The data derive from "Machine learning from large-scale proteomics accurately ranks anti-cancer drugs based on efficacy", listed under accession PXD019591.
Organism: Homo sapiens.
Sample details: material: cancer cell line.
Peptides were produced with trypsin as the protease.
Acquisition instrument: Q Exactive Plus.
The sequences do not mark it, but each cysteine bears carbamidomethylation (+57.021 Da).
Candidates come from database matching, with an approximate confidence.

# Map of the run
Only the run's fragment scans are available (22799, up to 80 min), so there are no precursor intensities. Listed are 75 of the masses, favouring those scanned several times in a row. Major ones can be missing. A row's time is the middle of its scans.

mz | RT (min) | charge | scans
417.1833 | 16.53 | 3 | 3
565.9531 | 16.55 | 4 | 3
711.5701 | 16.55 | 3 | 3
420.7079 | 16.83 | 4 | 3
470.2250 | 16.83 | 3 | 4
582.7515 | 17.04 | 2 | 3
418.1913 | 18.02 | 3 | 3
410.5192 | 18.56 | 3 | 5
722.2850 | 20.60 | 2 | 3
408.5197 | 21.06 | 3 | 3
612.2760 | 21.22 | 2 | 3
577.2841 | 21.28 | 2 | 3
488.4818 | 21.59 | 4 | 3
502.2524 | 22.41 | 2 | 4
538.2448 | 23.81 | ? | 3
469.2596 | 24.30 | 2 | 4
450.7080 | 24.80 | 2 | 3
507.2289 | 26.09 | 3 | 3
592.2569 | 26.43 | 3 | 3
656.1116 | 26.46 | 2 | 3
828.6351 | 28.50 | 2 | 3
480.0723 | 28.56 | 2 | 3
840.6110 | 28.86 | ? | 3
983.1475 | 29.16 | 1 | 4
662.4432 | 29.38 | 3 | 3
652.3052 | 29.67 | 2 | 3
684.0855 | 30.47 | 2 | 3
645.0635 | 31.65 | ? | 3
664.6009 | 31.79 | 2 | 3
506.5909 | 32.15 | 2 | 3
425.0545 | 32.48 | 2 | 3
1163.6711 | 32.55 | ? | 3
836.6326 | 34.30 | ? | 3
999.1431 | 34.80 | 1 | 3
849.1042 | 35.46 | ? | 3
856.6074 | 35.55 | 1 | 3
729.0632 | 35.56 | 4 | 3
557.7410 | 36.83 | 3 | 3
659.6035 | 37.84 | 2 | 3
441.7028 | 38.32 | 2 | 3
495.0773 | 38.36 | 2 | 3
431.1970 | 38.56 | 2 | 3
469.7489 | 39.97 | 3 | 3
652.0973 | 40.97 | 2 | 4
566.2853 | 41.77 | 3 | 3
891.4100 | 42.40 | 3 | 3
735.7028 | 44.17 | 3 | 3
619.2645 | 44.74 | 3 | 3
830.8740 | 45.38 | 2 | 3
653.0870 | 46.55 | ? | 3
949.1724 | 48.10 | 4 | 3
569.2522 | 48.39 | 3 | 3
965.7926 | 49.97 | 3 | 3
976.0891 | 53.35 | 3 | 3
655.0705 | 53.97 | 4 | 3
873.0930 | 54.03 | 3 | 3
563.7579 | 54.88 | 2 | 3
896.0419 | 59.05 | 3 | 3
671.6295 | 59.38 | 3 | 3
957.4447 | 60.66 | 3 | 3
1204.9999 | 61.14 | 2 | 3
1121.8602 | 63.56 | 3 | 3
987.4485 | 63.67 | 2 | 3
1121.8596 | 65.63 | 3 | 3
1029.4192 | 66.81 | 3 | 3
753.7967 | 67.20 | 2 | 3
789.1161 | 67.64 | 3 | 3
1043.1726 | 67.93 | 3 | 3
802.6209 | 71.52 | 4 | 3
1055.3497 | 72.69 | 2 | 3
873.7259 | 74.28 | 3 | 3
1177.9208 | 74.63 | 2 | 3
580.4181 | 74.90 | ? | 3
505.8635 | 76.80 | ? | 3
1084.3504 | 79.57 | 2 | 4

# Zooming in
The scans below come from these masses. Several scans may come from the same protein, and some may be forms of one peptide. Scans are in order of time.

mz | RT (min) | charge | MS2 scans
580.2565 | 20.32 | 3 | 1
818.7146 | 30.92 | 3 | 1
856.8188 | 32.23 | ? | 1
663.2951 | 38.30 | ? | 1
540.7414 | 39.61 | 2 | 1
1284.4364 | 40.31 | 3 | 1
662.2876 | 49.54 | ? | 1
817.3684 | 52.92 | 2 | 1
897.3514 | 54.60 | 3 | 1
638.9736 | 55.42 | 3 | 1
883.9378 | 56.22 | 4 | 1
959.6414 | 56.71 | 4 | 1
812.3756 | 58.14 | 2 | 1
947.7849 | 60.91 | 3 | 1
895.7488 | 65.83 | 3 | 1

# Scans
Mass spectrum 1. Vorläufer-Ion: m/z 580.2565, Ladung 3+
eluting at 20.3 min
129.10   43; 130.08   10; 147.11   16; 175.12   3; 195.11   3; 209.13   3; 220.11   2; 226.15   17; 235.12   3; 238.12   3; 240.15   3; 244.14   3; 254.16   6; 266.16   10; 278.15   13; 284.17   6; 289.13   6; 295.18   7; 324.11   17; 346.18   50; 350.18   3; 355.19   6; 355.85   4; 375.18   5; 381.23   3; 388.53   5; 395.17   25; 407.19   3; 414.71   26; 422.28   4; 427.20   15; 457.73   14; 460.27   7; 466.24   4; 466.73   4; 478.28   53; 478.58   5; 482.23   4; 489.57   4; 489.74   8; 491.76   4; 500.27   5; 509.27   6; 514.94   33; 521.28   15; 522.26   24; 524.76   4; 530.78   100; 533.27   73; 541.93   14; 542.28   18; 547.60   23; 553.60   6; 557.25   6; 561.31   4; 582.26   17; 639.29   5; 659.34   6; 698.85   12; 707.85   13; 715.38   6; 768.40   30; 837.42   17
Leading candidate: RS(ph)PRPDHPGT(ph)PPHK - 0.99
What each peak is: {"147.11": "y1 +K", "284.17": "y2 +H", "381.23": "y3 +P", "478.28": "y4 +P", "407.19": "y7 2+ +PGT(ph)", "324.11": "b2 +RS(ph)", "289.13": "b4 2+ +PR", "395.17": "b6 2+ +PD", "129.10": "y1-H2O", "130.08": "y1-NH3", "266.16": "y2-H2O", "460.27": "y4-H2O", "561.31": "y5-H3PO4", "659.34": "y12-H3PO4 2+", "240.15": "b4-H3PO4 2+", "346.18": "b6-H3PO4 2+", "414.71": "b7-H3PO4 2+", "491.76": "b9-H3PO4 2+", "582.26": "b10-H3PO4 2+", "547.60": "precursor-H3PO4 3+", "466.24": "PRPD internal"}

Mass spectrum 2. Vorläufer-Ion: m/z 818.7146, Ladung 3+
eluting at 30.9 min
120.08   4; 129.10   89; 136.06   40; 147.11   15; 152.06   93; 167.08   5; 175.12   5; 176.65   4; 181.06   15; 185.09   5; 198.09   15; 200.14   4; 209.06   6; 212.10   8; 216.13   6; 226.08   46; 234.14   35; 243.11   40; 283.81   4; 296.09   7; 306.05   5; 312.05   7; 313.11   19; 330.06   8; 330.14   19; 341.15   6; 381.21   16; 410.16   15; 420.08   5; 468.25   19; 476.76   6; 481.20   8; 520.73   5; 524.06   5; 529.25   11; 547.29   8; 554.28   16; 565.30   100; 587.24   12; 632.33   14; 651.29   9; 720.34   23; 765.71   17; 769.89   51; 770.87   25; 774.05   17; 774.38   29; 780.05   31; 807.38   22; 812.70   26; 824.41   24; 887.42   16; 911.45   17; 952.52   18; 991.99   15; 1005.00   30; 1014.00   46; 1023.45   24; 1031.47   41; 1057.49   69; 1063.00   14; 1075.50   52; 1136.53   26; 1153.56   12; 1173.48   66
Leading candidate: QNSPAGNKENIKPNETS(ph)PSFSK - 0.80; else QNSPAGNKENIKPNET(ph)SPSFSK - 0.10
What each peak is (best match): {"147.11": "y1 +K", "234.14": "y2 +S", "381.21": "y3 +F", "468.25": "y4 +S", "565.30": "y5 +P", "1173.48": "y10", "587.24": "y10 2+", "651.29": "y11 2+ +K", "1063.00": "y19 2+", "243.11": "b2 +QN", "330.14": "b3 +S", "1153.56": "b11", "129.10": "y1-H2O", "216.13": "y2-H2O", "547.29": "y5-H2O", "1075.50": "y10-H3PO4", "1014.00": "y19-H3PO4 2+", "226.08": "b2-NH3", "313.11": "b3-NH3", "410.16": "b4-NH3", "481.20": "b5-NH3", "1023.45": "b10-NH3", "1136.53": "b11-NH3", "632.33": "b12-H2O 2+", "812.70": "precursor-H2O 3+", "167.08": "SP-H2O internal", "185.09": "SP internal", "212.10": "PN internal", "341.15": "PNE internal", "120.08": "immonium F"}

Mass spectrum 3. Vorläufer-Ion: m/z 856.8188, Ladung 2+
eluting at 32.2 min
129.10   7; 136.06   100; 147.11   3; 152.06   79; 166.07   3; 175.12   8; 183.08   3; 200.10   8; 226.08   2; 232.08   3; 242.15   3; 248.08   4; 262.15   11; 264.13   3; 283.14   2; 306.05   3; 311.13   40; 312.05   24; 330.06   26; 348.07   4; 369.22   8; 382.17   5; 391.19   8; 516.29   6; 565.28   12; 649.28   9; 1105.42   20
Leading candidate: (pyro)-QAQAQES(ph)EEEEESR - 0.99
What each peak is: {"175.12": "y1 +R", "262.15": "y2 +S", "391.19": "y3 +E", "649.28": "y5 +EE", "183.08": "b2 +(pyro)-QA", "311.13": "b3 +Q", "382.17": "b4 +A", "1105.42": "y9-H3PO4", "283.14": "a3"}

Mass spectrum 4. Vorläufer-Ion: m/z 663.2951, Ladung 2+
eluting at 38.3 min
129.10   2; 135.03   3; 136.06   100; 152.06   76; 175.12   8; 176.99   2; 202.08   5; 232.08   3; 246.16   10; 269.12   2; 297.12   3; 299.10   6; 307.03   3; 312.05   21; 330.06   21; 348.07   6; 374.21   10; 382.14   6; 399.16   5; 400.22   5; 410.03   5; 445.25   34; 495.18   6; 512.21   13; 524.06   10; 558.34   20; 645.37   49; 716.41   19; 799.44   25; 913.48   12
Leading candidate: (ac)-ASNNT(ph)ASIAQAR - 0.98
What each peak is: {"175.12": "y1 +R", "246.16": "y2 +A", "374.21": "y3 +Q", "445.25": "y4 +A", "558.34": "y5 +I", "645.37": "y6 +S", "716.41": "y7 +A", "799.44": "y8-H3PO4", "400.22": "y8-H3PO4 2+", "913.48": "y9-H3PO4", "297.12": "b3-H2O", "512.21": "b5-H3PO4", "202.08": "SN internal"}

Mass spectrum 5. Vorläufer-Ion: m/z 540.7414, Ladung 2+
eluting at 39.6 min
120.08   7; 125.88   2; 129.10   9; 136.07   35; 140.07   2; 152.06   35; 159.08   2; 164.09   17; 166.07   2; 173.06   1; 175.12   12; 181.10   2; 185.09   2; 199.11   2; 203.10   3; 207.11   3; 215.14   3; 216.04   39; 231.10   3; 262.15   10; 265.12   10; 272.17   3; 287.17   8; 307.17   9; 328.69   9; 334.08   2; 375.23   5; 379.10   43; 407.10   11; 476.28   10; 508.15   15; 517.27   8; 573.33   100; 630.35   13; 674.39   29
Leading candidate: YY(ph)TPTISR - 0.55; else Y(ph)YTPTISR - 0.45
What each peak is (best match): {"175.12": "y1 +R", "262.15": "y2 +S", "476.28": "y4 +TI", "573.33": "y5 +P", "287.17": "y5 2+", "674.39": "y6 +T", "407.10": "b2 +YY(ph)", "508.15": "b3 +T", "328.69": "y6-H2O 2+", "379.10": "a2", "181.10": "TP-H2O internal", "199.11": "TP internal", "215.14": "TI internal", "216.04": "immonium Y(ph)"}

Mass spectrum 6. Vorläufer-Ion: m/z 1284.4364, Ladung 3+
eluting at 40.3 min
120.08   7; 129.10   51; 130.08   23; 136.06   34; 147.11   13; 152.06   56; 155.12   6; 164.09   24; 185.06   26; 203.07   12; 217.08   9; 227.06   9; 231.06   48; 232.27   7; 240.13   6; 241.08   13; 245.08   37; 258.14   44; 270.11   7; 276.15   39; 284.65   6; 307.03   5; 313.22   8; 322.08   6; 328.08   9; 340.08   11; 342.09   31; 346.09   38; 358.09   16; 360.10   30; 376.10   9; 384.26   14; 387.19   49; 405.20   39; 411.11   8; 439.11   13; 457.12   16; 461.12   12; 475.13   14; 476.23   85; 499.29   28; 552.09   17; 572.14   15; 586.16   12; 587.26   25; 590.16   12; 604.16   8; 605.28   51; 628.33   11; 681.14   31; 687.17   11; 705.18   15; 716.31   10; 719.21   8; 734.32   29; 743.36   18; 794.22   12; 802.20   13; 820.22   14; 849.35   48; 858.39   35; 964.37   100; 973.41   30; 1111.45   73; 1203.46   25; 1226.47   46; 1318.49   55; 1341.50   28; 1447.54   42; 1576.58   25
Leading candidate: KLAADEDDDDDDEEDDDEDDDDDDFDDEEAEEK - 0.99
What each peak is: {"147.11": "y1 +K", "276.15": "y2 +E", "405.20": "y3 +E", "476.23": "y4 +A", "605.28": "y5 +E", "734.32": "y6 +E", "849.35": "y7 +D", "964.37": "y8 +D", "1111.45": "y9 +F", "1226.47": "y10 +D", "1341.50": "y11 +D", "313.22": "b3 +KLA", "384.26": "b4 +A", "499.29": "b5 +D", "628.33": "b6 +E", "743.36": "b7 +D", "858.39": "b8 +D", "973.41": "b9 +D", "1203.46": "b11 +DD", "1318.49": "b12 +D", "1447.54": "b13 +E", "1576.58": "b14 +E", "129.10": "y1-H2O", "130.08": "y1-NH3", "258.14": "y2-H2O", "387.19": "y3-H2O", "587.26": "y5-H2O", "716.31": "y6-H2O", "203.07": "DD-CO internal", "217.08": "DE-CO internal", "227.06": "DE-H2O internal", "231.06": "DD internal", "245.08": "DE internal", "342.09": "DED-H2O internal", "346.09": "DDD internal", "360.10": "DED internal", "461.12": "DDDD internal", "475.13": "DEDD internal", "120.08": "immonium F"}

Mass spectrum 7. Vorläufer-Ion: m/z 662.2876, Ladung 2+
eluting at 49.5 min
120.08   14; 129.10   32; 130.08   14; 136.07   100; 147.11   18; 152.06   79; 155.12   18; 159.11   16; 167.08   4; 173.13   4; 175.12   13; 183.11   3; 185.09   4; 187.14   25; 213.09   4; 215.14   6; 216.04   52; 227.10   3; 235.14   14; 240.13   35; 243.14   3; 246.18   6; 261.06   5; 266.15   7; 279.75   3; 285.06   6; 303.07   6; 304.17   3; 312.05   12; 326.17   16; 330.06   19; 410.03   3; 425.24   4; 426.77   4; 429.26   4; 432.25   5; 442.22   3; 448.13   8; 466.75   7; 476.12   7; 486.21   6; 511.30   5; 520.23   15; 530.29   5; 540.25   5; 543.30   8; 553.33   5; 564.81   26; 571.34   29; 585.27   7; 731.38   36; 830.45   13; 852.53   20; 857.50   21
Leading candidate: YS(ph)YVCPDLVK - 0.85; else YSY(ph)VCPDLVK - 0.10
What each peak is (best match): {"147.11": "y1 +K", "246.18": "y2 +V", "571.34": "y5 +PDL", "731.38": "y6 +C", "830.45": "y7 +V", "129.10": "y1-H2O", "130.08": "y1-NH3", "553.33": "y5-H2O", "476.12": "b3-H2O", "303.07": "a2"}

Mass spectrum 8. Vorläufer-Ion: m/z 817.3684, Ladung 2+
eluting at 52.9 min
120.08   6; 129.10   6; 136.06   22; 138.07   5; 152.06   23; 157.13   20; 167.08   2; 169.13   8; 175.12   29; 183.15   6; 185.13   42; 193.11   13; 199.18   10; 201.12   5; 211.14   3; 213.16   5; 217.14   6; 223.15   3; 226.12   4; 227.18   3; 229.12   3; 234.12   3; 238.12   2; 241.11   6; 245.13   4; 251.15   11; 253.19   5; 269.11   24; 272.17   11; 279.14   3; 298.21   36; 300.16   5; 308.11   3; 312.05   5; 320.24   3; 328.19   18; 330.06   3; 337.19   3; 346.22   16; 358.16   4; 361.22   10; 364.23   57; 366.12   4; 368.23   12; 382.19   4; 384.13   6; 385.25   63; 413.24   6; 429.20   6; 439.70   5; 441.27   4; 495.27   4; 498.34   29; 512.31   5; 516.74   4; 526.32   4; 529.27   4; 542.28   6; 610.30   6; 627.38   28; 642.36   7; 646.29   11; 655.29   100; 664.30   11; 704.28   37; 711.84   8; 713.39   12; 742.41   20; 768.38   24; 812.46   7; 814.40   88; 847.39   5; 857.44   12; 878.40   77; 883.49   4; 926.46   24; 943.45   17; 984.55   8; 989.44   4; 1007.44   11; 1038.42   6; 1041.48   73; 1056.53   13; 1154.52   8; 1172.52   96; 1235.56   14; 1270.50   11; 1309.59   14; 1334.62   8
Leading candidate: LLHMDS(ph)DDEIPIR - 0.99
What each peak is: {"175.12": "y1 +R", "385.25": "y3 +PI", "498.34": "y4 +I", "627.38": "y5 +E", "742.41": "y6 +D", "857.44": "y7 +D", "1270.50": "y10 +MDS(ph)", "704.28": "y11 2+ +H", "227.18": "b2 +LL", "364.23": "b3 +H", "495.27": "b4 +M", "610.30": "b5 +D", "368.23": "y3-NH3", "926.46": "y8-H3PO4", "1041.48": "y9-H3PO4", "1172.52": "y10-H3PO4", "1309.59": "y11-H3PO4", "655.29": "y11-H3PO4 2+", "711.84": "y12-H3PO4 2+", "346.22": "b3-H2O", "1038.42": "b9-H3PO4", "199.18": "a2", "768.38": "precursor-H3PO4 2+", "183.15": "IP-CO internal", "211.14": "IP internal", "223.15": "LH-CO internal", "241.11": "HM-CO internal", "251.15": "LH internal", "269.11": "HM internal", "358.16": "DEI internal", "382.19": "LHM internal", "384.13": "HMD internal"}

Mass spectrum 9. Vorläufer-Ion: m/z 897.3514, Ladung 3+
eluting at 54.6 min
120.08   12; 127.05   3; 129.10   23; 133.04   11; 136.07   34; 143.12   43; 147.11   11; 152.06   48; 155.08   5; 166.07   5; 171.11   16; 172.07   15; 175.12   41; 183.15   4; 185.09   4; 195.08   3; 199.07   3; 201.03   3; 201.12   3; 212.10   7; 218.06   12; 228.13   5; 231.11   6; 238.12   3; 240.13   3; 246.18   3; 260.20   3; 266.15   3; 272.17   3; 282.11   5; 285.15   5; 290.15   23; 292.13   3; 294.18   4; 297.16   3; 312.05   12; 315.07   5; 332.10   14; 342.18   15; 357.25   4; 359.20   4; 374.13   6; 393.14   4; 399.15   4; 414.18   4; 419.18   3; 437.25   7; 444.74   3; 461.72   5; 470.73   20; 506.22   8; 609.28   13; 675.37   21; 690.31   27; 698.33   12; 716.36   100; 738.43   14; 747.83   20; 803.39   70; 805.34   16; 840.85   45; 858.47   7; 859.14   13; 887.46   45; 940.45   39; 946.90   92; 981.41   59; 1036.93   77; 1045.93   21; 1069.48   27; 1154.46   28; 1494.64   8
Leading candidate: GLNGCES(ph)PDADDYFEHSPLSEDR - 0.99
What each peak is: {"175.12": "y1 +R", "290.15": "y2 +D", "419.18": "y3 +E", "506.22": "y4 +S", "716.36": "y6 +PL", "803.39": "y7 +S", "940.45": "y8 +H", "470.73": "y8 2+", "1069.48": "y9 +E", "690.31": "y11 2+ +YF", "1494.64": "y12 +D", "747.83": "y12 2+", "805.34": "y13 2+ +D", "840.85": "y14 2+ +A", "946.90": "y16 2+ +PD", "171.11": "b2 +GL", "285.15": "b3 +N", "342.18": "b4 +G", "461.72": "y8-H2O 2+", "981.41": "y17-H3PO4 2+", "1045.93": "y18-H3PO4 2+", "1154.46": "y20-H3PO4 2+", "143.12": "a2", "172.07": "NG internal", "185.09": "SP internal", "201.12": "LS internal", "218.06": "GC internal", "228.13": "LN internal", "332.10": "NGC internal", "399.15": "PDAD internal", "414.18": "FEH internal", "120.08": "immonium F", "133.04": "immonium C(cam)"}

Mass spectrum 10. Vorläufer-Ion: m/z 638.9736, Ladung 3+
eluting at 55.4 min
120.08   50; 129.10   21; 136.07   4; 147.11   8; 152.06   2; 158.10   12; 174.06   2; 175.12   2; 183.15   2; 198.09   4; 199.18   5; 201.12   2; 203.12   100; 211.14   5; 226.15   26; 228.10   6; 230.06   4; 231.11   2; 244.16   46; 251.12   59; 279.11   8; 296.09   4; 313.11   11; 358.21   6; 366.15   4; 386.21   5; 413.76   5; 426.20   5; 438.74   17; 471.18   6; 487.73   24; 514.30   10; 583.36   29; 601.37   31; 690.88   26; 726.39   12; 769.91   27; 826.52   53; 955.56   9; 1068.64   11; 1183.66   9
Leading candidate: FMSAS(ph)QDLEPKPLFPK - 0.99
What each peak is: {"147.11": "y1 +K", "244.16": "y2 +P", "601.37": "y5 +PLF", "826.52": "y7 +PK", "413.76": "y7 2+", "955.56": "y8 +E", "1068.64": "y9 +L", "1183.66": "y10 +D", "279.11": "b2 +FM", "366.15": "b3 +S", "129.10": "y1-H2O", "226.15": "y2-H2O", "690.88": "y12-H3PO4 2+", "726.39": "y13-H3PO4 2+", "769.91": "y14-H3PO4 2+", "251.12": "a2", "183.15": "PL-CO internal", "211.14": "PL internal", "358.21": "PLF internal", "583.36": "PKPLF internal", "120.08": "immonium F"}

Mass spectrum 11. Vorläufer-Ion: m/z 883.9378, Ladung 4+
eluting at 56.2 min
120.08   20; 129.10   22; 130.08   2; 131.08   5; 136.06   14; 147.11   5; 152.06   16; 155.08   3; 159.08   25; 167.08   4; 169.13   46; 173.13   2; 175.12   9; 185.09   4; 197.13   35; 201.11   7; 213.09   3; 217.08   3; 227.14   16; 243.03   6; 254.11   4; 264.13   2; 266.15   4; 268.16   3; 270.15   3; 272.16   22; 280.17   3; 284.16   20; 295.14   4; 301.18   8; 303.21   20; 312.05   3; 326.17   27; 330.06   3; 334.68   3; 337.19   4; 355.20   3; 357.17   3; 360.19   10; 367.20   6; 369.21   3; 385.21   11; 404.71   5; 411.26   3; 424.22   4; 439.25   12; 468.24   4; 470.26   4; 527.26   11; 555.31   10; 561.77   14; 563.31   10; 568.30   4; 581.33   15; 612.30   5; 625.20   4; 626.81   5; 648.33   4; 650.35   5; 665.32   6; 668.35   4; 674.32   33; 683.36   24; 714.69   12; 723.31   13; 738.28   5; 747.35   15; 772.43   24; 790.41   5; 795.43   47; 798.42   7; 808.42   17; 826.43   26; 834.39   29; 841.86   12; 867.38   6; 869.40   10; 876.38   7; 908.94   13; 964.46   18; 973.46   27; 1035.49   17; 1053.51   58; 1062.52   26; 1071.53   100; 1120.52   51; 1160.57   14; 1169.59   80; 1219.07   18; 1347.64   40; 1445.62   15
Leading candidate: SALPVSPSISSAPVPVEIENLPQS(ph)PGTDQHDRK - 0.90
What each peak is: {"147.11": "y1 +K", "303.21": "y2 +R", "683.36": "y5 +QHD", "1053.51": "y9", "527.26": "y9 2+", "1445.62": "y12 +PQS(ph)", "723.31": "y12 2+", "1120.52": "y19 2+", "747.35": "y19 3+", "159.08": "b2 +SA", "272.16": "b3 +L", "369.21": "b4 +P", "555.31": "b6 +VS", "129.10": "y1-H2O", "130.08": "y1-NH3", "1035.49": "y9-H2O", "561.77": "y10-H3PO4 2+", "1347.64": "y12-H3PO4", "674.32": "y12-H3PO4 2+", "908.94": "y16-H3PO4 2+", "973.46": "y17-H3PO4 2+", "1071.53": "y19-H3PO4 2+", "1169.59": "y21-H3PO4 2+", "131.08": "a2", "155.08": "PG internal", "167.08": "SP-H2O internal", "169.13": "PV-CO internal", "185.09": "SP internal", "197.13": "PV internal", "217.08": "TD internal", "266.15": "PVS-H2O internal", "268.16": "APV internal", "284.16": "PVS internal", "326.17": "PVE internal", "355.20": "SAPV internal", "357.17": "IEN internal", "385.21": "SPSI internal", "439.25": "PVEI internal", "468.24": "PVSPS internal", "568.30": "PVEIE internal", "581.33": "PVSPSI internal"}

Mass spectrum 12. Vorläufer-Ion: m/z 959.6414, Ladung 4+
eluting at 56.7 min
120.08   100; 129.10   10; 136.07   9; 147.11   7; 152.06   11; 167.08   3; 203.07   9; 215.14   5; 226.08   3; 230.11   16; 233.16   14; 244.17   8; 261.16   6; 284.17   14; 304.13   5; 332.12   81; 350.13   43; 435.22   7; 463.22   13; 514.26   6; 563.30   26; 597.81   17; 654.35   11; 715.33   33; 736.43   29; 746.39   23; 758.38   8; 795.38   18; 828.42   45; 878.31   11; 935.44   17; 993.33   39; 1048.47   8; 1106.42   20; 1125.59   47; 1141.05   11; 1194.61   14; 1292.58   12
Leading candidate: DSFIENS(ph)SSNCTSGSSKPNS(ph)PSIS(ph)PSILSNTEHK - 0.15; else DSFIENSS(ph)SNCTSGSSKPNS(ph)PSIS(ph)PSILSNTEHK - 0.15; else DSFIENSSS(ph)NCTSGSSKPNS(ph)PSIS(ph)PSILSNTEHK - 0.15; else DSFIENSSSNCTS(ph)GSSKPNS(ph)PSIS(ph)PSILSNTEHK - 0.15; else other - 0.40
What each peak is (best match): {"147.11": "y1 +K", "284.17": "y2 +H", "514.26": "y4 +TE", "715.33": "y6 +SN", "828.42": "y7 +L", "1125.59": "y10 +PSI", "563.30": "y10 2+", "1292.58": "y11 +S(ph)", "795.38": "y14 2+ +PSI", "1048.47": "y18 2+", "203.07": "b2 +DS", "350.13": "b3 +F", "463.22": "b4 +I", "129.10": "y1-H2O", "1194.61": "y11-H3PO4", "597.81": "y11-H3PO4 2+", "654.35": "y12-H3PO4 2+", "746.39": "y14-H3PO4 2+", "935.44": "y17-H3PO4 2+", "332.12": "b3-H2O", "435.22": "a4", "233.16": "FI-CO internal", "261.16": "FI internal", "120.08": "immonium F"}

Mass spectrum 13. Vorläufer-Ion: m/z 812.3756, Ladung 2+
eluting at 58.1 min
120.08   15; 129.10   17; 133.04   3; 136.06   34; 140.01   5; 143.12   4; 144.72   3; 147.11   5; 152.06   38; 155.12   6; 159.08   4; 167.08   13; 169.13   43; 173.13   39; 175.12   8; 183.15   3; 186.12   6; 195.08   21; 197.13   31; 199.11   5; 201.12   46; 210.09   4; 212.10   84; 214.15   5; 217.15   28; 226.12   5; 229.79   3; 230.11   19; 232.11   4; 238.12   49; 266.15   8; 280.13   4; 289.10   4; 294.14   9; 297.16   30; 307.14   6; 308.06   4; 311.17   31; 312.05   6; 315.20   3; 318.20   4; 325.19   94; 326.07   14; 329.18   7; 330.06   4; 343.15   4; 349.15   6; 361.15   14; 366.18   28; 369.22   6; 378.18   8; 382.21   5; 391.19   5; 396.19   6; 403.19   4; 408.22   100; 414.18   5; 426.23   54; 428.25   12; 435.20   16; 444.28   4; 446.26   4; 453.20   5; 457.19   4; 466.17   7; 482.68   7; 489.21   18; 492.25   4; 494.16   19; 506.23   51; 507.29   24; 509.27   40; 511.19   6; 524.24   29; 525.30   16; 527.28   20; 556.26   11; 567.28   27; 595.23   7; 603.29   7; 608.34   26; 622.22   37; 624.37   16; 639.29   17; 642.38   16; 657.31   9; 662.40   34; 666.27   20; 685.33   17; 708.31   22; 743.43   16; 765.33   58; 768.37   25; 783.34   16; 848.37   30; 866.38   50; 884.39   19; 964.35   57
Leading candidate: ASS(ph)PAQCVTPVQTVV - 0.95
What each peak is: {"217.15": "y2 +VV", "318.20": "y3 +T", "446.26": "y4 +Q", "642.38": "y6 +PV", "743.43": "y7 +T", "159.08": "b2 +AS", "326.07": "b3 +S(ph)", "494.16": "b5 +PA", "622.22": "b6 +Q", "428.25": "y4-H2O", "624.37": "y6-H2O", "308.06": "b3-H2O", "396.19": "b5-H3PO4", "524.24": "b6-H3PO4", "783.34": "b8-H3PO4", "884.39": "b9-H3PO4", "964.35": "b9-H2O", "466.17": "a5", "133.04": "immonium C(cam)"}

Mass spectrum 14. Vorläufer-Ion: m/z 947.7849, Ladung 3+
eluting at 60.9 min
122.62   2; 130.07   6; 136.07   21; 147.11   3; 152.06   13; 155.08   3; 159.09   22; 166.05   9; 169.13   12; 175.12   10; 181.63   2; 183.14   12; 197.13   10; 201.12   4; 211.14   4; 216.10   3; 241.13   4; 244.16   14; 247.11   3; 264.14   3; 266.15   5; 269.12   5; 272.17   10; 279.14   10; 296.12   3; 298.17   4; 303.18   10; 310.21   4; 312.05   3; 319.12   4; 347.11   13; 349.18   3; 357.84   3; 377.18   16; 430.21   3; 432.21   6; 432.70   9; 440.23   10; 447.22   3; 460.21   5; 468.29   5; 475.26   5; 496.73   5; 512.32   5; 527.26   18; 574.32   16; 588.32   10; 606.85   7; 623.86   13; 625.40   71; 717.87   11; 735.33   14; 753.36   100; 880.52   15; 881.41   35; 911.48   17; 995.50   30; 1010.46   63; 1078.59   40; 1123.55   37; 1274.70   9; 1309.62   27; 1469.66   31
Leading candidate: RLELLPSAES(ph)PVCWLEQPESHQR - 0.98
What each peak is: {"175.12": "y1 +R", "303.18": "y2 +Q", "440.23": "y3 +H", "527.26": "y4 +S", "264.14": "y4 2+", "753.36": "y6 +PE", "377.18": "y6 2+", "881.41": "y7 +Q", "1010.46": "y8 +E", "1123.55": "y9 +L", "1309.62": "y10 +W", "1469.66": "y11 +C", "735.33": "y11 2+", "512.32": "b4", "625.40": "b5 +L", "880.52": "b8 +PSA", "432.21": "y7-H2O 2+", "432.70": "y7-NH3 2+", "496.73": "y8-H2O 2+", "1078.59": "b10-H3PO4", "588.32": "b11-H3PO4 2+", "1274.70": "b12-H3PO4", "717.87": "b13-H3PO4 2+", "197.13": "PV internal", "211.14": "LP internal", "298.17": "LPS internal", "319.12": "CW-CO internal", "347.11": "CW internal", "159.09": "immonium W"}

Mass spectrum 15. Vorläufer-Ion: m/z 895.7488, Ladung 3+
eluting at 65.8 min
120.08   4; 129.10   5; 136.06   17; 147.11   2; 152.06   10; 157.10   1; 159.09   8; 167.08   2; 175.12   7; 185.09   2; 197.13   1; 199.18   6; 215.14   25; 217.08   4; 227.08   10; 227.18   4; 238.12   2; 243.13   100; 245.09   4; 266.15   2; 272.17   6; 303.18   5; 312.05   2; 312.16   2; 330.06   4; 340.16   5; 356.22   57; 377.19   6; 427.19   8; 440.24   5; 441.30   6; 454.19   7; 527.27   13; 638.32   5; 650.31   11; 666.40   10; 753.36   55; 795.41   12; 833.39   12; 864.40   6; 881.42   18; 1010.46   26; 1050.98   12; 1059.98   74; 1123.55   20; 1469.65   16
Relative to scan 14, this peptide measures about 156.11 Da lighter. The peaks in common include that scan's y3, y4, y6, y6 2+, y7, y8, y9 and y11. Moved by the same mass: scan 14's b4 to 356.22 (b3 here).
Leading candidate: LELLPSAES(ph)PVCWLEQPESHQR - 0.75; else LELLPS(ph)AESPVCWLEQPESHQR - 0.20
What each peak is (best match): {"175.12": "y1 +R", "303.18": "y2 +Q", "440.24": "y3 +H", "527.27": "y4 +S", "753.36": "y6 +PE", "377.19": "y6 2+", "881.42": "y7 +Q", "1010.46": "y8 +E", "1123.55": "y9 +L", "1469.65": "y11 +CW", "833.39": "y13 2+ +PV", "243.13": "b2 +LE", "356.22": "b3 +L", "864.40": "y7-NH3", "1059.98": "y18-H3PO4 2+", "215.14": "a2", "157.10": "PS-CO internal", "167.08": "PS-H2O internal", "185.09": "PS internal", "197.13": "PV internal", "199.18": "LL-CO internal", "217.08": "ES internal", "227.18": "LL internal", "159.09": "immonium W"}

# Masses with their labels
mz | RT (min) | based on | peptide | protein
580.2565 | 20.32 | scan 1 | RS(ph)PRPDHPGT(ph)PPHK | WEE1
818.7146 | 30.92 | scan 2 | QNSPAGNKENIKPNETS(ph)PSFSK (site uncertain) | ATXN2
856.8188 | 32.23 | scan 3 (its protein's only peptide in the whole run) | (pyro)-QAQAQES(ph)EEEEESR | DNAJC17 (rests on one peptide)
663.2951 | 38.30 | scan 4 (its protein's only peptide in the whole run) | (ac)-ASNNT(ph)ASIAQAR | GNG2 (rests on one peptide)
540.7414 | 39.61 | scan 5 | YY(ph)TPTISR (site uncertain) | PSMB2
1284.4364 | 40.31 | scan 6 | KLAADEDDDDDDEEDDDEDDDDDDFDDEEAEEK | NPM1
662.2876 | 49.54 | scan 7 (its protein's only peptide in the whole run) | YS(ph)YVCPDLVK (site uncertain) | ACTR3 (rests on one peptide)
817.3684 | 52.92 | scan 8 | LLHMDS(ph)DDEIPIR | CSPP1
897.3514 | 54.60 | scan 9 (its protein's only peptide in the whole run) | GLNGCES(ph)PDADDYFEHSPLSEDR | MEF2A (rests on one peptide)
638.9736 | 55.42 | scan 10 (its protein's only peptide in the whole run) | FMSAS(ph)QDLEPKPLFPK | FYB1 (rests on one peptide)
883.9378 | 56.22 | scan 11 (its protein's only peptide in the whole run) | SALPVSPSISSAPVPVEIENLPQS(ph)PGTDQHDRK | EPB41L5 (rests on one peptide)
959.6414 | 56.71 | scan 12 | DSFIENS(ph)SSNCTSGSSKPNS(ph)PSIS(ph)PSILSNTEHK (only a guess) | ATXN2, if the peptide is right
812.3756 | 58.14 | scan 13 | ASS(ph)PAQCVTPVQTVV | MTMR2
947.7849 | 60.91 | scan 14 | RLELLPSAES(ph)PVCWLEQPESHQR | MED26
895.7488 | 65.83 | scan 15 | LELLPSAES(ph)PVCWLEQPESHQR (site uncertain) | MED26

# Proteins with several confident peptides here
- Scans 14 and 15: 2 peptides of Mediator of RNA polymerase II transcription subunit 26 (MED26, O95402). These scans cover residues 328-350 of its 600 residues.